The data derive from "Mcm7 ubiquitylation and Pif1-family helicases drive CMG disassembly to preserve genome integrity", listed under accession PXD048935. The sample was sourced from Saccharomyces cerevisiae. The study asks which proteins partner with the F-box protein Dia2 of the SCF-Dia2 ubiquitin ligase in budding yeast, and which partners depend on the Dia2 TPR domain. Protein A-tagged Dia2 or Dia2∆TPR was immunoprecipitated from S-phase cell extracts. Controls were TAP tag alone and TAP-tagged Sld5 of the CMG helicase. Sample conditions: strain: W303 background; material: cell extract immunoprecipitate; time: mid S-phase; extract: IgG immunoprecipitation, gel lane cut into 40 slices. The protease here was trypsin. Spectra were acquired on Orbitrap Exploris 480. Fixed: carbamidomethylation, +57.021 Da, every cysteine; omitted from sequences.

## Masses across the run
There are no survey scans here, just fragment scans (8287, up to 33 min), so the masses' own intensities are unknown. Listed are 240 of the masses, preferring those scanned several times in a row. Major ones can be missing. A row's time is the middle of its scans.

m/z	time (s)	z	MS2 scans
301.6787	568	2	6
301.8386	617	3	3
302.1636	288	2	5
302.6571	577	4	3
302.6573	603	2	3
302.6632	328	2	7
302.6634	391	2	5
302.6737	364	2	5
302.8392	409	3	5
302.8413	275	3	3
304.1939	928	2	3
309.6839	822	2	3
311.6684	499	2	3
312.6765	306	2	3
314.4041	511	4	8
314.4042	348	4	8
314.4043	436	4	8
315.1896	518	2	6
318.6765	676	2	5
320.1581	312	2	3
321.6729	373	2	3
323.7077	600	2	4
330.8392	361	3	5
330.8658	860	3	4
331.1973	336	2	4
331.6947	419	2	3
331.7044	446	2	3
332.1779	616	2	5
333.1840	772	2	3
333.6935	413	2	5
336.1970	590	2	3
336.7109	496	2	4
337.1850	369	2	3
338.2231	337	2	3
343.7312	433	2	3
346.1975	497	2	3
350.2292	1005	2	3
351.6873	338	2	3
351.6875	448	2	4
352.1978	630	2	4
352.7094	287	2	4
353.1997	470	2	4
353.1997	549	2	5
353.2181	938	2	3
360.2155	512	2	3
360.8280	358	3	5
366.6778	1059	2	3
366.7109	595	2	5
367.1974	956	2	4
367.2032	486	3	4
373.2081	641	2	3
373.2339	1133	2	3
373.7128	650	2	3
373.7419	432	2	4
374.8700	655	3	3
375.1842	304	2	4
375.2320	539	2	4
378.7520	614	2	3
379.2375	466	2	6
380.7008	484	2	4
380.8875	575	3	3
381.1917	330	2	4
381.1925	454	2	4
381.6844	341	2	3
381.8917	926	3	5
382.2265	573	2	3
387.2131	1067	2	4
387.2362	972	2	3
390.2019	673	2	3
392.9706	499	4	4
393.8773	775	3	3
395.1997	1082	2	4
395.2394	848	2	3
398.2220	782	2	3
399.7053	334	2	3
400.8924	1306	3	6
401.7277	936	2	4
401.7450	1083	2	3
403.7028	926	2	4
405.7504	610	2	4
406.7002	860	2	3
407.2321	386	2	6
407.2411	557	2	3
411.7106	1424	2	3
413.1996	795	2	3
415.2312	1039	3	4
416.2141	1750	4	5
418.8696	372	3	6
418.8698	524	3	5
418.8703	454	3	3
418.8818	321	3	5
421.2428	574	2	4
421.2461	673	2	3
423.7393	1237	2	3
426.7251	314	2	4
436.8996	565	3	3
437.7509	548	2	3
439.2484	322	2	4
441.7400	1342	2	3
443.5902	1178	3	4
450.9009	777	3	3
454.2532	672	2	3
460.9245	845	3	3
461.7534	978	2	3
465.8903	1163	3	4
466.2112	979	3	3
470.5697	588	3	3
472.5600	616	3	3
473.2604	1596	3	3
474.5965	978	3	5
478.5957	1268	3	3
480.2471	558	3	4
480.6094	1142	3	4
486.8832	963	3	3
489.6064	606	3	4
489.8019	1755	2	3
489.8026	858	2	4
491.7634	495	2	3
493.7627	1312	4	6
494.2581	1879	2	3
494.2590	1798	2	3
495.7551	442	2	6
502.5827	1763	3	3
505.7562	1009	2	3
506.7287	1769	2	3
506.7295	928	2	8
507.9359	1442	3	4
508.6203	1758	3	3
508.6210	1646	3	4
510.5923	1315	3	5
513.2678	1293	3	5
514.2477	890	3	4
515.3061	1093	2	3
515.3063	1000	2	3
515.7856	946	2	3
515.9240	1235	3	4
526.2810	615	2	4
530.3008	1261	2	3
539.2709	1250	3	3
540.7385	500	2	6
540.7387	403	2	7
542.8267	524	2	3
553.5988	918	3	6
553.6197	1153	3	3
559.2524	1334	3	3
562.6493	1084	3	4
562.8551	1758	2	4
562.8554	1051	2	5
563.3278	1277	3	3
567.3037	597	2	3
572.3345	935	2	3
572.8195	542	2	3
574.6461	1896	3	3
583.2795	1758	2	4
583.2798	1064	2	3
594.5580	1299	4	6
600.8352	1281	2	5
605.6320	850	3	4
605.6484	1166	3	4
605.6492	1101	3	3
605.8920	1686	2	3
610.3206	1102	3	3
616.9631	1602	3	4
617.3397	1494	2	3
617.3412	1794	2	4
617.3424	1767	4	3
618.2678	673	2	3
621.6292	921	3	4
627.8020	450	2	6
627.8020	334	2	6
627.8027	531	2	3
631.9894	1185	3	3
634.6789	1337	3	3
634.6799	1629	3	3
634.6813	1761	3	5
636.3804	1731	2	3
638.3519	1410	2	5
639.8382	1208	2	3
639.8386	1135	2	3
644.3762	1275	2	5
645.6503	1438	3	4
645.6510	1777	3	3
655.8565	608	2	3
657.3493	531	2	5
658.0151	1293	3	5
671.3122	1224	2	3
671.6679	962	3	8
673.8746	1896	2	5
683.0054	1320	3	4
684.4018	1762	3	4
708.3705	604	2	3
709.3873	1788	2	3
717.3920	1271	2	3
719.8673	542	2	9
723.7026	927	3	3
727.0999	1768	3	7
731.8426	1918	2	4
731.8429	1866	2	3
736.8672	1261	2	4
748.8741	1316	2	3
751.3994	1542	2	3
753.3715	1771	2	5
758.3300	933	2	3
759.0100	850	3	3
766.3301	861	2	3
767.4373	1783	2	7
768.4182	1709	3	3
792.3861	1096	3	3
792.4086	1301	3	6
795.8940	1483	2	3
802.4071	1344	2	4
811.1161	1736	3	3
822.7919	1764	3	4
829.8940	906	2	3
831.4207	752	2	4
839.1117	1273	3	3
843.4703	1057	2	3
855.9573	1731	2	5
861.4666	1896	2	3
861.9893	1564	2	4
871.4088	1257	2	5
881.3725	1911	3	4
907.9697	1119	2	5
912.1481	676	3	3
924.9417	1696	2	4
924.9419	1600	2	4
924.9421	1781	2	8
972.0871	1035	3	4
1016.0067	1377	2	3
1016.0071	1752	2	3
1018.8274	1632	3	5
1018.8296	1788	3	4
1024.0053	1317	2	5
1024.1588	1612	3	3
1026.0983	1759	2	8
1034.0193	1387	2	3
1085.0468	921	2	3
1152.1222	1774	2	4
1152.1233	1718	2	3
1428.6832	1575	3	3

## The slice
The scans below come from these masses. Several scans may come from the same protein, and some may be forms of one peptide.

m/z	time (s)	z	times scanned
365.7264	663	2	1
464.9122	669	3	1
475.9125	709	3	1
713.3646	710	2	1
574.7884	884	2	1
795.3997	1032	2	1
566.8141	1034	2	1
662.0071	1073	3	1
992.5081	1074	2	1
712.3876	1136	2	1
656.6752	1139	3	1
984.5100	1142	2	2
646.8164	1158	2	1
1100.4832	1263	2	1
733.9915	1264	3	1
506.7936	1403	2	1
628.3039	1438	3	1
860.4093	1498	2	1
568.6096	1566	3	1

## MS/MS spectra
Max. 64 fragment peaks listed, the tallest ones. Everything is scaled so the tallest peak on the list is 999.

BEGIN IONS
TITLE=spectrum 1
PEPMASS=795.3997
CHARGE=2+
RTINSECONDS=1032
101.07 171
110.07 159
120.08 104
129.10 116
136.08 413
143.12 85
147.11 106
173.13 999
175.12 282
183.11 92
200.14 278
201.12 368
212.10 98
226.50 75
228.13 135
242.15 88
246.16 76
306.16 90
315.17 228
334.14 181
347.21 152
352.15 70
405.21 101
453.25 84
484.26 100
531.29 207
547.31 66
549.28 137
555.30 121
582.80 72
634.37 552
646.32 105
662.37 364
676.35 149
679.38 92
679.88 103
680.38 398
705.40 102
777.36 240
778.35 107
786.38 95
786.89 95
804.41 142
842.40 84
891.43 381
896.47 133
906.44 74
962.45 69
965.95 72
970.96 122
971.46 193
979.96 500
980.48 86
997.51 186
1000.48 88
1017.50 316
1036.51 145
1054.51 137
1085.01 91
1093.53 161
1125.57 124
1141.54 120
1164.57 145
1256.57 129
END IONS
Fragment ions: immonium Q = 101.07, immonium H = 110.07, immonium Y = 136.08, y1 = 175.12, b3-18 = 334.14, b3 = 352.15, y4 = 531.29, y5 = 646.32, p-18^2 = 786.38, p-17^2 = 786.89, y7 = 896.47, y8-17 = 980.48, y8 = 997.51, y9 = 1125.57
Suggested sequence: STYLQTHIDEINR [99%]

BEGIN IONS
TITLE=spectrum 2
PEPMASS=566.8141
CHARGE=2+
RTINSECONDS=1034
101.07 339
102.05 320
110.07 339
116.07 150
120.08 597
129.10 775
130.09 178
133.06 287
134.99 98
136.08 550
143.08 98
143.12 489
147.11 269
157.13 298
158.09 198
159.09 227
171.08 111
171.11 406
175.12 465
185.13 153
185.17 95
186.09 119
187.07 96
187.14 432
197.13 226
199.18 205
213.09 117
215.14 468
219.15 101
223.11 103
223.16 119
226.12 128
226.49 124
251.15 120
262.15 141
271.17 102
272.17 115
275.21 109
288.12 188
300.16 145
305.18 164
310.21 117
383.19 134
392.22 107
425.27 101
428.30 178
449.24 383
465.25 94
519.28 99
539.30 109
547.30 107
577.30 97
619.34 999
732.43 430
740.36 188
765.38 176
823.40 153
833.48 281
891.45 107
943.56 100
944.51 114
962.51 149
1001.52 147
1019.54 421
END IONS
Fragment ions: immonium E = 102.05, y1-18 = 129.10, y1-17 = 130.09, a2 = 143.12, y1 = 147.11, b2 = 171.11, internal GET = 288.12, b3 = 300.16, y3 = 305.18, b4-18 = 383.19, y4 = 392.22, y5 = 449.24, y7 = 619.34, y8 = 732.43, y9 = 833.48, y10-18 = 944.51, y10 = 962.51, y11-18 = 1001.52, y11 = 1019.54
Suggested sequence: LGETLGLGSTGK [99%]

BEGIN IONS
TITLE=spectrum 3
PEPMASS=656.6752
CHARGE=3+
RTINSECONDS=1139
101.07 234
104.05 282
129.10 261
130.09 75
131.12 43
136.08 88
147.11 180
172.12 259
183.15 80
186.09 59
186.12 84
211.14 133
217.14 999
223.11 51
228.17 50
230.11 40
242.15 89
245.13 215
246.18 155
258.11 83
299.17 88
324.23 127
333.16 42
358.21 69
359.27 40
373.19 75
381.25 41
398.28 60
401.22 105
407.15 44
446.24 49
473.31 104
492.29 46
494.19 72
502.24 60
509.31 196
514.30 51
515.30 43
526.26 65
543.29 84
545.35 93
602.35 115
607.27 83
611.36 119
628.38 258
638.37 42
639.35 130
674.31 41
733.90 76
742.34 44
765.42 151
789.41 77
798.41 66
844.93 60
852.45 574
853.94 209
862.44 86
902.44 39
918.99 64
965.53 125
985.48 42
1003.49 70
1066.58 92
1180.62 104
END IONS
Fragment ions: immonium Q = 101.07, immonium M = 104.05, y1-18 = 129.10, y1-17 = 130.09, immonium Y = 136.08, y1 = 147.11, internal GK = 186.12, a2 = 217.14, y2-18 = 228.17, internal QE-28 = 230.11, internal LQ = 242.15, b2 = 245.13, y2 = 246.18, internal QE = 258.11, y3 = 359.27, b3 = 373.19, internal TGKN = 401.22, internal YEN = 407.15, y4 = 473.31, internal SYEN = 494.19, b9^2 = 502.24, y5 = 602.35, y13^2 = 733.90, y6 = 765.42, y14-18^2 = 789.41, y14^2 = 798.41, y7 = 852.45, y15-17^2 = 853.94, y15^2 = 862.44, b8 = 902.44, y16^2 = 918.99, y8 = 965.53, b9-18 = 985.48, b9 = 1003.49, y9 = 1066.58, y10 = 1180.62
Suggested sequence: MLQETGKNTLSYENIVK [99%]

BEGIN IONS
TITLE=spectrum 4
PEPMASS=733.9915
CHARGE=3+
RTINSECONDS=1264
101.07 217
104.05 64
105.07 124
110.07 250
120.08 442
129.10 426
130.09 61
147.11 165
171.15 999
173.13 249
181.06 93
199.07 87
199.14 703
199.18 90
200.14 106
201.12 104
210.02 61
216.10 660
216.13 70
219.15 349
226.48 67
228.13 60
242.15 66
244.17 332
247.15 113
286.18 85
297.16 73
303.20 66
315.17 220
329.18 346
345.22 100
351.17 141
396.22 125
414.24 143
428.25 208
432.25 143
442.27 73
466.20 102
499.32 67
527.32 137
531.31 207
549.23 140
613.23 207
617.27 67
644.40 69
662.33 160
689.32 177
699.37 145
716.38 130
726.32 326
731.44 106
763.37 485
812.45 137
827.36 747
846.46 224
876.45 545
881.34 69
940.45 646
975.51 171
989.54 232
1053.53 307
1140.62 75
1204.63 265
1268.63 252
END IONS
Fragment ions: immonium Q = 101.07, immonium M = 104.05, immonium F = 120.08, y1-18 = 129.10, y1-17 = 130.09, y1 = 147.11, a2 = 219.15, y2 = 244.17, b2 = 247.15, y3 = 345.22, y4-18 = 414.24, y4 = 432.25, y5 = 531.31, b6-18 = 617.27, y6 = 644.40, y7 = 731.44, y8 = 846.46, b8 = 881.34, y9 = 975.51
Suggested sequence: FVDDGTMDTDQEDSLVSTPK [99%]

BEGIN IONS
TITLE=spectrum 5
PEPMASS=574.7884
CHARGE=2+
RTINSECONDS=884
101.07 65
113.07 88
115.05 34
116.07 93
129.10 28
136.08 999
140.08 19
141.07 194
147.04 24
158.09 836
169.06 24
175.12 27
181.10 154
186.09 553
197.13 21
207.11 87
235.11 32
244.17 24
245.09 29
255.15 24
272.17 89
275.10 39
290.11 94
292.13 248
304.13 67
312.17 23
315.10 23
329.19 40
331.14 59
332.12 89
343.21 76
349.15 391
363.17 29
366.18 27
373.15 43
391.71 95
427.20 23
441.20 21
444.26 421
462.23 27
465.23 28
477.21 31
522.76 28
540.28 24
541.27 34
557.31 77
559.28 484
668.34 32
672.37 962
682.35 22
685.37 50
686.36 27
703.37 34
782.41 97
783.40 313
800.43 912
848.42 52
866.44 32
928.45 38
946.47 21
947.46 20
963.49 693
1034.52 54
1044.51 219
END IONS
Fragment ions: nothing assigned
Suggested sequence: no reliable match

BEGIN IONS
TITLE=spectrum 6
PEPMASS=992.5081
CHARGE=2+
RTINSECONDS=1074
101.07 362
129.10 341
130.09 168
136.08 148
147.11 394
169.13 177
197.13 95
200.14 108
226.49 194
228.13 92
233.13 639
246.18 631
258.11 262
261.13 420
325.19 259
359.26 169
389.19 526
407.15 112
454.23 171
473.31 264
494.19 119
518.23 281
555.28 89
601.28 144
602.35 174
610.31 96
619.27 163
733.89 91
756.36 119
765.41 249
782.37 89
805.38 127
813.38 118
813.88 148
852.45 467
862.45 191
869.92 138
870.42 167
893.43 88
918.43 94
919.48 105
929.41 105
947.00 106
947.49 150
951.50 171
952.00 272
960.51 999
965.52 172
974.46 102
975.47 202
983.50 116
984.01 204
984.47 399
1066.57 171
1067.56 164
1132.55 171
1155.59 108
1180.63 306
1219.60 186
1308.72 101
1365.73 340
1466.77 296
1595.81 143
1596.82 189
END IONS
Compared with scan 3, the neutral mass is about 16.00 Da heavier. Recurring here: that scan's y5, y6, y7, y8, y9, y10, y13^2 and y15^2. Moved by the same mass: scan 3's b2 to 261.13, b3 to 389.19, b8 to 918.43.
Fragment ions: immonium Q = 101.07, y1-18 = 129.10, y1-17 = 130.09, immonium Y = 136.08, y1 = 147.11, b2-64 = 197.13, internal NI-28 = 200.14, internal NI = 228.13, a2 = 233.13, y2 = 246.18, internal QE = 258.11, b2 = 261.13, b3-64 = 325.19, y3 = 359.26, b3 = 389.19, internal YEN = 407.15, b4-64 = 454.23, y4 = 473.31, internal SYEN = 494.19, b4 = 518.23, b5-64 = 555.28, y5 = 602.35, b11^2 = 610.31, b5 = 619.27, y13^2 = 733.89, b13^2 = 756.36, y6 = 765.41, b14^2 = 813.38, y7 = 852.45, y15^2 = 862.45, b15^2 = 869.92, b15^2 isotope = 870.42, b8 = 918.43, p-64^2 = 960.51, y8 = 965.52, p-18^2 = 983.50, p-17^2 = 984.01, y9 = 1066.57, b10 = 1132.55, y10 = 1180.63, b11 = 1219.60, y11 = 1308.72, y12 = 1365.73, y13 = 1466.77, y14 = 1595.81, y14 isotope = 1596.82
Suggested sequence: M[+15.9949]LQETGKNTLSYENIVK [99%]

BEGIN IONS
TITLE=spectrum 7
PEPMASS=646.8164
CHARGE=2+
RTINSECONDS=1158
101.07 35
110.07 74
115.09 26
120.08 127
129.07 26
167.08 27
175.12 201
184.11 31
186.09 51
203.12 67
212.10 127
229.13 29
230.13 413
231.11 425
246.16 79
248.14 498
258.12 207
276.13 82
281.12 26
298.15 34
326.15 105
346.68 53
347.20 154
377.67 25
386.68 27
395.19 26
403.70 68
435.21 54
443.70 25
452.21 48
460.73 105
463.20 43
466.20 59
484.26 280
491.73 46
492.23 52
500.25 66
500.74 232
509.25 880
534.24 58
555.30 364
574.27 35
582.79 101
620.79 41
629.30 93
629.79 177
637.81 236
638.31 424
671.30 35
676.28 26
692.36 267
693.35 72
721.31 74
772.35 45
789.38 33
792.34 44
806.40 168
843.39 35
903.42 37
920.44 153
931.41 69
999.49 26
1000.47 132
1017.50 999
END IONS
Fragment ions: nothing assigned
Suggested sequence: no confident match

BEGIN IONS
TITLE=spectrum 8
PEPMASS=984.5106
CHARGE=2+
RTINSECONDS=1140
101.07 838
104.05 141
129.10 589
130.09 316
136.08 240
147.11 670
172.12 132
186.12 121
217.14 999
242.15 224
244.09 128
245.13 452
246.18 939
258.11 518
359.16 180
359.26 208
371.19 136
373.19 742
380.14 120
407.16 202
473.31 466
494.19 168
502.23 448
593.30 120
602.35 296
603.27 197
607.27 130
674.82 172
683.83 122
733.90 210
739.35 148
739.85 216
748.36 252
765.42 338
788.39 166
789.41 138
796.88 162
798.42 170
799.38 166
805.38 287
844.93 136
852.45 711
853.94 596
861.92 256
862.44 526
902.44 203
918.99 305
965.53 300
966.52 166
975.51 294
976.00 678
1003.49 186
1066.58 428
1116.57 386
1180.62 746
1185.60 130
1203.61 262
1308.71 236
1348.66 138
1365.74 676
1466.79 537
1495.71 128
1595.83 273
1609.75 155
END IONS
The same neutral mass as scan 3, at another charge and at about the same time. The peaks in common include scan 3's y7, y8, y9, y10, y13^2, y14^2, y15^2 and y16^2.
Fragment ions: immonium Q = 101.07, immonium M = 104.05, y1-18 = 129.10, y1-17 = 130.09, immonium Y = 136.08, y1 = 147.11, internal GK = 186.12, a2 = 217.14, internal LQ = 242.15, internal EN = 244.09, b2 = 245.13, y2 = 246.18, internal QE = 258.11, internal QET = 359.16, y3 = 359.26, internal LQE = 371.19, b3 = 373.19, internal SYE = 380.14, internal YEN = 407.16, y4 = 473.31, internal SYEN = 494.19, b4 = 502.23, b11-18^2 = 593.30, y5 = 602.35, b5 = 603.27, y13^2 = 733.90, b13-18^2 = 739.35, b13-17^2 = 739.85, b13^2 = 748.36, y6 = 765.42, b7 = 788.39, y14-18^2 = 789.41, b14-17^2 = 796.88, y14^2 = 798.42, b14^2 = 805.38, y7 = 852.45, y15-17^2 = 853.94, b15^2 = 861.92, y15^2 = 862.44, b8 = 902.44, y16^2 = 918.99, y8 = 965.53, p-18^2 = 975.51, p-17^2 = 976.00, b9 = 1003.49, y9 = 1066.58, b10 = 1116.57, y10 = 1180.62, b11-18 = 1185.60, b11 = 1203.61, y11 = 1308.71, b12-18 = 1348.66, y12 = 1365.74, y13 = 1466.79, b13 = 1495.71, y14 = 1595.83, b14 = 1609.75
Suggested sequence: MLQETGKNTLSYENIVK [99%]

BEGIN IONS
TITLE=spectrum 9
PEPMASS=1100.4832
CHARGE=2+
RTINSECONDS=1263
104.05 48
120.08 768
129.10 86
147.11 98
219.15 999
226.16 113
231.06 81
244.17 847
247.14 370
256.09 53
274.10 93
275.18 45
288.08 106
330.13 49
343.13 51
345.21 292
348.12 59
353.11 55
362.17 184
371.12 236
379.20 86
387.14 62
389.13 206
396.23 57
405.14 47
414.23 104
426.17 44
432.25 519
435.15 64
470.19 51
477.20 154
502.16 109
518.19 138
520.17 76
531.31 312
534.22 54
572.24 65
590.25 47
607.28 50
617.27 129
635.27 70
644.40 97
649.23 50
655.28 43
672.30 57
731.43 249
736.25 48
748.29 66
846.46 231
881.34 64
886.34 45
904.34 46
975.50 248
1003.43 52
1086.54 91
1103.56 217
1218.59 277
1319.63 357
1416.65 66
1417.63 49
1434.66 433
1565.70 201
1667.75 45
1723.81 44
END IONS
Same neutral mass as scan 4, in a different charge state and at about the same time. The peaks in common include that scan's y2, y3, y4, y5, y6, y7, y8 and y9.
Fragment ions: immonium M = 104.05, immonium F = 120.08, y1-18 = 129.10, y1 = 147.11, a2 = 219.15, y2-18 = 226.16, internal DD = 231.06, y2 = 244.17, b2 = 247.14, internal DGT-18 = 256.09, internal DGT = 274.10, internal DDG = 288.08, internal VDD = 330.13, y3 = 345.21, internal TMD = 348.12, b3 = 362.17, internal DDGT = 389.13, internal DGTM = 405.14, y4-18 = 414.23, y4 = 432.25, b4 = 477.20, y5 = 531.31, b5 = 534.22, a6 = 607.28, b6 = 635.27, y6 = 644.40, y7 = 731.43, b7-18 = 748.29, y8 = 846.46, b8 = 881.34, y9 = 975.50, y10-17 = 1086.54, y10 = 1103.56, y11 = 1218.59, y12 = 1319.63, y13-18 = 1416.65, y13-17 = 1417.63, y13 = 1434.66, y14 = 1565.70
Suggested sequence: FVDDGTMDTDQEDSLVSTPK [99%]

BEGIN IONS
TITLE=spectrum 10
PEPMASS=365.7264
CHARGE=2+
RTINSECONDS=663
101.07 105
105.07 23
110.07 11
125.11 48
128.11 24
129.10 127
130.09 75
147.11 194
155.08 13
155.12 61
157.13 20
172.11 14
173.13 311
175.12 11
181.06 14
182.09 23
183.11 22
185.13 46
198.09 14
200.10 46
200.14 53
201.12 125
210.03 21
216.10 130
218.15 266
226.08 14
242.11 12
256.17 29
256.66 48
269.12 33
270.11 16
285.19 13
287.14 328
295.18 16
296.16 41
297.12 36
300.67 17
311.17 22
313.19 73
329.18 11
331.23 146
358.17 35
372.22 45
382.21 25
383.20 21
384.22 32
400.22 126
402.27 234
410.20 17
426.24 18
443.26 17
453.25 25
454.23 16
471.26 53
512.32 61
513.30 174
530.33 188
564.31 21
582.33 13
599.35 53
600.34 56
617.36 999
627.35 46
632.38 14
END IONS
Fragment ions: immonium Q = 101.07, y1-18 = 129.10, y1-17 = 130.09, y1 = 147.11, internal AL-28 = 157.13, internal QA-28 = 172.11, a2 = 173.13, b2-18 = 183.11, internal AL = 185.13, internal SQ-18 = 198.09, internal QA = 200.10, y2-18 = 200.14, b2 = 201.12, internal SQ = 216.10, y2 = 218.15, internal ALA = 256.17, internal SQA-18 = 269.12, internal SQA = 287.14, y6-17^2 = 300.67, b3-18 = 311.17, internal QAL = 313.19, b3 = 329.18, y3 = 331.23, a4 = 372.22, b4-18 = 382.21, b4-17 = 383.20, internal QALA = 384.22, b4 = 400.22, y4 = 402.27, b5 = 513.30, y5 = 530.33, y6-18 = 599.35, y6 = 617.36
Suggested sequence: LSQALAK [99%]

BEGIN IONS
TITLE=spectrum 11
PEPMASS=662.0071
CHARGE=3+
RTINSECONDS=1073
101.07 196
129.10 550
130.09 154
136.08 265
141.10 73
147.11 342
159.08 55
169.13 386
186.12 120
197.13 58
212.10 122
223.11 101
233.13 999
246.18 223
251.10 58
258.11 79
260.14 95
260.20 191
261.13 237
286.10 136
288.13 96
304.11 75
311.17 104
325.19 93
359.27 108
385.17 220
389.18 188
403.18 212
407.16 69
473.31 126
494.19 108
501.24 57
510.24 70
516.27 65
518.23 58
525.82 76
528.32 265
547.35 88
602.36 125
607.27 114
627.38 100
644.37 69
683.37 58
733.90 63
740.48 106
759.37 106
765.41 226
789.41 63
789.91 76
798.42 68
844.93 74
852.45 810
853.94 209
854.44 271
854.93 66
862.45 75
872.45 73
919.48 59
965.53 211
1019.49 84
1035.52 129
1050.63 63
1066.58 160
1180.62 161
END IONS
The same neutral mass as scan 6, in a different charge state and at about the same time. Recurring here: scan 6's y5, y6, y7, y8, y9, y10, y13^2 and y15^2.
Fragment ions: immonium Q = 101.07, y1-18 = 129.10, y1-17 = 130.09, immonium Y = 136.08, y1 = 147.11, internal TG = 159.08, internal GK = 186.12, b2-64 = 197.13, internal SY-28 = 223.11, a2 = 233.13, y2 = 246.18, internal SY = 251.10, internal QE = 258.11, b2 = 261.13, b3-64 = 325.19, y3 = 359.27, b3 = 389.18, internal YEN = 407.16, y4 = 473.31, internal SYEN = 494.19, b9-18^2 = 501.24, b4 = 518.23, y5 = 602.36, y12^2 = 683.37, y13^2 = 733.90, y6 = 765.41, y14-18^2 = 789.41, y14-18^2 isotope = 789.91, y14^2 = 798.42, y7 = 852.45, y15-17^2 = 853.94, b8-64 = 854.44, y15^2 = 862.45, y8 = 965.53, b9 = 1019.49, y9 = 1066.58, y10 = 1180.62
Suggested sequence: M[+15.9949]LQETGKNTLSYENIVK [99%]

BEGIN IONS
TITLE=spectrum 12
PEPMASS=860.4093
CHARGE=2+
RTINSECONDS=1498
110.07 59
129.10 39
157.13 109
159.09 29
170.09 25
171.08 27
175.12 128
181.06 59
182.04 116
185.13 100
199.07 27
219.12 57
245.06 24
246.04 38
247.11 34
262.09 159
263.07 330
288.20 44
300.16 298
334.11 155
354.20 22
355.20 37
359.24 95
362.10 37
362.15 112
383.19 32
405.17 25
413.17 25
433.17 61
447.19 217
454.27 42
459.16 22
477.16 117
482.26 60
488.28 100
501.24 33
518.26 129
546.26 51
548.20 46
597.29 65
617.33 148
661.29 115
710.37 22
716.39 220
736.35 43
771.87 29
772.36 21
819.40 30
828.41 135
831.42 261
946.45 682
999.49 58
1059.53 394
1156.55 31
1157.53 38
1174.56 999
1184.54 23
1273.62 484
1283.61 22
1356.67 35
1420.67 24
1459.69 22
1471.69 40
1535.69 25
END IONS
Fragment ions: a2 = 157.13, y1 = 175.12, b2 = 185.13, internal M[+15.9949]V-28 = 219.12, internal M[+15.9949]V = 247.11, internal DM[+15.9949] = 263.07, y2 = 288.20, b3 = 300.16, internal ADM[+15.9949] = 334.11, y3 = 359.24, b4-64 = 383.19, internal ADM[+15.9949]V = 433.17, b4 = 447.19, internal DM[+15.9949]VD = 477.16, b5-64 = 482.26, y4 = 488.28, a5 = 518.26, b5 = 546.26, b6-64 = 597.29, y5 = 617.33, b6 = 661.29, b7-64 = 710.37, y6 = 716.39, p-64^2 = 828.41, y7 = 831.42, y8 = 946.45, y9 = 1059.53, y10-18 = 1156.55, y10-17 = 1157.53, y10 = 1174.56, y11 = 1273.62, y12-64 = 1356.67, y12 = 1420.67, y13-64 = 1471.69, y13 = 1535.69
Suggested sequence: LADM[+15.9949]VDIDDVEEALR [99%]

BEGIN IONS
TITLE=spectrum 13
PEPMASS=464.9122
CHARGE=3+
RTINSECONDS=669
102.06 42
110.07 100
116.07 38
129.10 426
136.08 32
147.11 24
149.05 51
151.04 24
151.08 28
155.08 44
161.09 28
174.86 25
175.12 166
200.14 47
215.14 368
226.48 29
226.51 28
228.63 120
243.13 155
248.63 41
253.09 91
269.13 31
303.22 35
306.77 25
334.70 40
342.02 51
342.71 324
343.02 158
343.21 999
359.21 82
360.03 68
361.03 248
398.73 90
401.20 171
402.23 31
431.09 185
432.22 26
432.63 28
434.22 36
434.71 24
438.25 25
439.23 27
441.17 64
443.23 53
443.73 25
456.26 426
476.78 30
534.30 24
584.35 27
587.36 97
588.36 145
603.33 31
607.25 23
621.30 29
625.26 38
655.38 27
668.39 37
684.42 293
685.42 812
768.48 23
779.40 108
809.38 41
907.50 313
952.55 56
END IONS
Fragment ions: immonium H = 110.07, a2 = 161.09, y1 = 175.12, y4^2 = 228.63, y3 = 359.21, y4-18 = 438.25, y4-17 = 439.23, b4 = 441.17, y4 = 456.26, y9^2 = 476.78, y10^2 = 534.30, y5 = 584.35, b6-18 = 607.25, b6 = 625.26, y6 = 655.38, y7 = 768.48, b8 = 809.38, y9 = 952.55
Suggested sequence: STHDPSLAKPPSR [99%]

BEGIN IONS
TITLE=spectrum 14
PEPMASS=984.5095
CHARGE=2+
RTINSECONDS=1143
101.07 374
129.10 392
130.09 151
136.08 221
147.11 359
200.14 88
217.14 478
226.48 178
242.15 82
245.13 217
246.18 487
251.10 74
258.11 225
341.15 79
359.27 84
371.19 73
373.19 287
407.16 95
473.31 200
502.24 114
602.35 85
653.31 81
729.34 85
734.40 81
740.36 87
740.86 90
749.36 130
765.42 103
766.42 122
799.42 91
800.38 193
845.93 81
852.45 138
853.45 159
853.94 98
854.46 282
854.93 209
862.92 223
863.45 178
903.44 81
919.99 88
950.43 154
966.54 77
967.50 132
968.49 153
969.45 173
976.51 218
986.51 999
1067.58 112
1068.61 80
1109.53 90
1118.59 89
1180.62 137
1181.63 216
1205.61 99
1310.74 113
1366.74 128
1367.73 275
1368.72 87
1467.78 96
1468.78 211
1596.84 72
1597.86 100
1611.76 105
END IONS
The same neutral mass as scan 3, at another charge and at about the same time. Recurring here: that scan's y1, y2, y3, y4, y5, y6, y7 and y10.
Fragment ions: immonium Q = 101.07, y1-18 = 129.10, y1-17 = 130.09, immonium Y = 136.08, y1 = 147.11, a2 = 217.14, b2 = 245.13, y2 = 246.18, y3 = 359.27, internal LQE = 371.19, b3 = 373.19, internal YEN = 407.16, y4 = 473.31, b4 = 502.24, y5 = 602.35, y6 = 765.42, y7 = 852.45, y15-18^2 = 853.45, y15-17^2 = 853.94, y10 = 1180.62
Suggested sequence: MLQETGKNTLSYENIVK [99%]

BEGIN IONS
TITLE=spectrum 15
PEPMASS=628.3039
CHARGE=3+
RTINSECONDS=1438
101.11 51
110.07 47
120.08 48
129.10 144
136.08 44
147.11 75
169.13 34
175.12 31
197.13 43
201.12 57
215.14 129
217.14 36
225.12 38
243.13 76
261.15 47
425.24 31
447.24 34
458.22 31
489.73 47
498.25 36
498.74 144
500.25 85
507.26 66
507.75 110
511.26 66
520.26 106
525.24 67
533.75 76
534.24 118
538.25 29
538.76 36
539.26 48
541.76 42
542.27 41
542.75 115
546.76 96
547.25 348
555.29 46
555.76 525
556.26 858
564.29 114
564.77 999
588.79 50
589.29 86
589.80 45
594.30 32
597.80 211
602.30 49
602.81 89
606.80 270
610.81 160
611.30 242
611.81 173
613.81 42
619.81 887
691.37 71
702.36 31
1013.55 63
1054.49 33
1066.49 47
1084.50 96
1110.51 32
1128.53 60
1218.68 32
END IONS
Fragment ions: nothing assigned
Suggested sequence: no peptide assigned

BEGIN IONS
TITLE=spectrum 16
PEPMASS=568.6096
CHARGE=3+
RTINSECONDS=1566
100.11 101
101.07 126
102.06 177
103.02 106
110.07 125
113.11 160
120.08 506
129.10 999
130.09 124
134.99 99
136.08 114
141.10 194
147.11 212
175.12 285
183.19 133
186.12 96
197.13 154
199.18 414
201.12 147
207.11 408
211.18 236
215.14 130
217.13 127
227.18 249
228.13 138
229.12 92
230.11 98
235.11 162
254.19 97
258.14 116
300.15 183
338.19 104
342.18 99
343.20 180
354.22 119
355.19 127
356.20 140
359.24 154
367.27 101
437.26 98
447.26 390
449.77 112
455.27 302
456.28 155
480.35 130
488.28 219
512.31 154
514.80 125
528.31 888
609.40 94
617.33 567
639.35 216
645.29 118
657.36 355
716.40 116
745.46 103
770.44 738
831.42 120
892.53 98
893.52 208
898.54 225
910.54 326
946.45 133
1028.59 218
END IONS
Compared with scan 12, this peptide measures about 16.00 Da lighter. Shared peaks include scan 12's b3, y1, y3, y4, y5, y6, y7 and y8. Shifted by that mass: scan 12's b6 to 645.29.
Fragment ions: immonium E = 102.06, y1 = 175.12, b3 = 300.15, y3 = 359.24, y4 = 488.28, y5 = 617.33, b6 = 645.29, y6 = 716.40, y7 = 831.42, y8 = 946.45
Suggested sequence: LADMVDIDDVEEALR [90%]

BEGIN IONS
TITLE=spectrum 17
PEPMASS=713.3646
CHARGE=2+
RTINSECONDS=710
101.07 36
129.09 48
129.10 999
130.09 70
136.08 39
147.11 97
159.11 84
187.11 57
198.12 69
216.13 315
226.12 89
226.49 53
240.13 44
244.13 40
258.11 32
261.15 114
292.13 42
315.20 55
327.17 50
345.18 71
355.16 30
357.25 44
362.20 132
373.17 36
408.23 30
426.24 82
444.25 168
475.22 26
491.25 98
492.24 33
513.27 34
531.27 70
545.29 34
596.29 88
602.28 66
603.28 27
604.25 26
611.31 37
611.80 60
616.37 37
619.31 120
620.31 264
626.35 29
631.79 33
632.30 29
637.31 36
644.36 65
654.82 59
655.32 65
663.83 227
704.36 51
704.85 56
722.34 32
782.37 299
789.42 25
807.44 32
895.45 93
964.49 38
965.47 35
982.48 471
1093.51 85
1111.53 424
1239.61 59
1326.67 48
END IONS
Fragment ions: immonium Q = 101.07, y1-18 = 129.10, y1-17 = 130.09, immonium Y = 136.08, y1 = 147.11, a2 = 159.11, b2 = 187.11, internal SK-18 = 198.12, internal SK = 216.13, y2-17 = 244.13, internal QE = 258.11, y2 = 261.15, internal YQ = 292.13, b3 = 315.20, y3-17 = 345.18, y3 = 362.20, b4-18 = 426.24, b4 = 444.25, y4 = 491.25, internal SLYQ = 492.24, b5-18 = 513.27, b5 = 531.27, y5-17 = 602.28, y10-18^2 = 611.31, y10-17^2 = 611.80, a6 = 616.37, y5 = 619.31, y10^2 = 620.31, b6-18 = 626.35, b11-17^2 = 631.79, b6 = 644.36, y11-18^2 = 654.82, y11-17^2 = 655.32, y11^2 = 663.83, p-18^2 = 704.36, p-17^2 = 704.85, y6 = 782.37, b7-18 = 789.42, b7 = 807.44, y7 = 895.45, y8-17 = 965.47, y8 = 982.48, y9-18 = 1093.51, y9 = 1111.53, y10 = 1239.61, y11 = 1326.67
Suggested sequence: VSKESLYQETNK [99%]

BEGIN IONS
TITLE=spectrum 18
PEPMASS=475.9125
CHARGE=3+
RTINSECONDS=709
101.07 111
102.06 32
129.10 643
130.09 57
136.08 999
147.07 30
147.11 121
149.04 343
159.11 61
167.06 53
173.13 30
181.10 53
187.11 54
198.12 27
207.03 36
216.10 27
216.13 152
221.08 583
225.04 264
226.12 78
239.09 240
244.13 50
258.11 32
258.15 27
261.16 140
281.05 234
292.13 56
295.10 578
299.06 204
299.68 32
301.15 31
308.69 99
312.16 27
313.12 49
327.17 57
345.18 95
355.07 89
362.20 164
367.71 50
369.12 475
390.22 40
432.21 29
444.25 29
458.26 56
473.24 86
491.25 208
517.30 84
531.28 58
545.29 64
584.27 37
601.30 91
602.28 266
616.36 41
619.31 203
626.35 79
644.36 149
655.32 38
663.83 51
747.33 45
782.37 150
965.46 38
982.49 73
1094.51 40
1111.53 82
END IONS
The same neutral mass as scan 17, in a different charge state and at about the same time. Recurring here: scan 17's y2, y3, y4, y5, y6, y8, y9 and y11^2.
Fragment ions: immonium Q = 101.07, immonium E = 102.06, y1-18 = 129.10, y1-17 = 130.09, immonium Y = 136.08, y1 = 147.11, a2 = 159.11, b2 = 187.11, internal SK-18 = 198.12, internal TN = 216.10, internal SK = 216.13, y2-17 = 244.13, internal QE = 258.11, internal KE = 258.15, y2 = 261.16, internal YQ = 292.13, y5-18^2 = 301.15, y3-17 = 345.18, y3 = 362.20, internal SKES = 432.21, b4 = 444.25, internal KESL = 458.26, y4-18 = 473.24, y4 = 491.25, b5 = 531.28, y5-18 = 601.30, y5-17 = 602.28, a6 = 616.36, y5 = 619.31, b6-18 = 626.35, b6 = 644.36, y11-17^2 = 655.32, y11^2 = 663.83, y6 = 782.37, y8-17 = 965.46, y8 = 982.49, y9-17 = 1094.51, y9 = 1111.53
Suggested sequence: VSKESLYQETNK [99%]

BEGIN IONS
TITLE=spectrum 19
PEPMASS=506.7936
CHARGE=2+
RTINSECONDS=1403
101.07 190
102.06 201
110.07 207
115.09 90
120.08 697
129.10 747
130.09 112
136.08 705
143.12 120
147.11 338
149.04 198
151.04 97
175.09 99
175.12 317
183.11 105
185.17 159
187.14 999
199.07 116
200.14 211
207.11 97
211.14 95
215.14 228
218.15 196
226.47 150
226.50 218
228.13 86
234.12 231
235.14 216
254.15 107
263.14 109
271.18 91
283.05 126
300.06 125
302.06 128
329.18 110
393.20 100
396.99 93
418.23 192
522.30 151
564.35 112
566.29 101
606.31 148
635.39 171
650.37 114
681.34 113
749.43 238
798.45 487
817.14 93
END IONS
Fragment ions: immonium Y = 136.08, y1 = 175.12, a2 = 187.14, b2 = 215.14, y4 = 564.35, y5 = 635.39, y6 = 798.45
Suggested sequence: TLYALLYR [70%]

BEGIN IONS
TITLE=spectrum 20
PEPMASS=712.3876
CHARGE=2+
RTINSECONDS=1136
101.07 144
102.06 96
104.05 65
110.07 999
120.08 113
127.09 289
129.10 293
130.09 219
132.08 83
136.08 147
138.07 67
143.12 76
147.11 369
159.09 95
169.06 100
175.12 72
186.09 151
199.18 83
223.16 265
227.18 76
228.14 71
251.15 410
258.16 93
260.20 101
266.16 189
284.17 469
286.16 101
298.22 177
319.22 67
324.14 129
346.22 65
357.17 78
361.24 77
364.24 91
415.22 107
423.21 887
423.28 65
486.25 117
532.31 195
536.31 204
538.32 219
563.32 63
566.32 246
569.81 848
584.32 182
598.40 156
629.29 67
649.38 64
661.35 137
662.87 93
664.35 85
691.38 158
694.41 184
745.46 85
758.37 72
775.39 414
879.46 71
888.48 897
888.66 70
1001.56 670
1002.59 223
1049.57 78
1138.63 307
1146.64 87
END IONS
Fragment ions: immonium E = 102.06, immonium H = 110.07, y1-18 = 129.10, y1-17 = 130.09, y1 = 147.11, immonium W = 159.09, internal HL-28 = 223.16, internal IN = 228.14, internal HL = 251.15, a2 = 258.16, y2 = 260.20, b2 = 286.16, internal WH = 324.14, y3 = 361.24, b3 = 423.21, y5 = 532.31, b4 = 536.31, y10^2 = 569.81, b5 = 649.38, y6 = 661.35, y7-17 = 758.37, y7 = 775.39, y8 = 888.48, y9 = 1001.56, y10 = 1138.63
Suggested sequence: VWHLINEGNTLK [99%]

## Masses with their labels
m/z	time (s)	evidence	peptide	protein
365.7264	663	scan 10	LSQALAK	MCM7
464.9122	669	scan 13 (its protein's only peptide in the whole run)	STHDPSLAKPPSR	BCK2 (rests on one peptide)
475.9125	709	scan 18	VSKESLYQETNK	MCM7
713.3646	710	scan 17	VSKESLYQETNK	MCM7
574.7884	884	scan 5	not assigned	-
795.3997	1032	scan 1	STYLQTHIDEINR	RPM2
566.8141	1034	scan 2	LGETLGLGSTGK	GIN4
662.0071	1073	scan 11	M[+15.9949]LQETGKNTLSYENIVK	MCM7
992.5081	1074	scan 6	M[+15.9949]LQETGKNTLSYENIVK	MCM7
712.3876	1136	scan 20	VWHLINEGNTLK	MCM7
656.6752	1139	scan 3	MLQETGKNTLSYENIVK	MCM7
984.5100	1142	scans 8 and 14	MLQETGKNTLSYENIVK	MCM7
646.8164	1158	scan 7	not assigned	-
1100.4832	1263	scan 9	FVDDGTMDTDQEDSLVSTPK	MCM7
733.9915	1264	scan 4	FVDDGTMDTDQEDSLVSTPK	MCM7
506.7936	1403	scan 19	TLYALLYR (uncertain)	GIN4, if the peptide is right
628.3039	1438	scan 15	not assigned	-
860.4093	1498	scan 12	LADM[+15.9949]VDIDDVEEALR	MCM7
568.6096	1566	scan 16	LADMVDIDDVEEALR	MCM7

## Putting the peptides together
- Scans 3, 4, 6, 8, 9, 10, 11, 12, 14, 16, 17, 18 and 20: 6 peptides of DNA replication licensing factor MCM7 (MCM7, P38132). These scans cover residues 695-701, 704-718, 722-733, 751-767 and 791-822 of its 845 residues.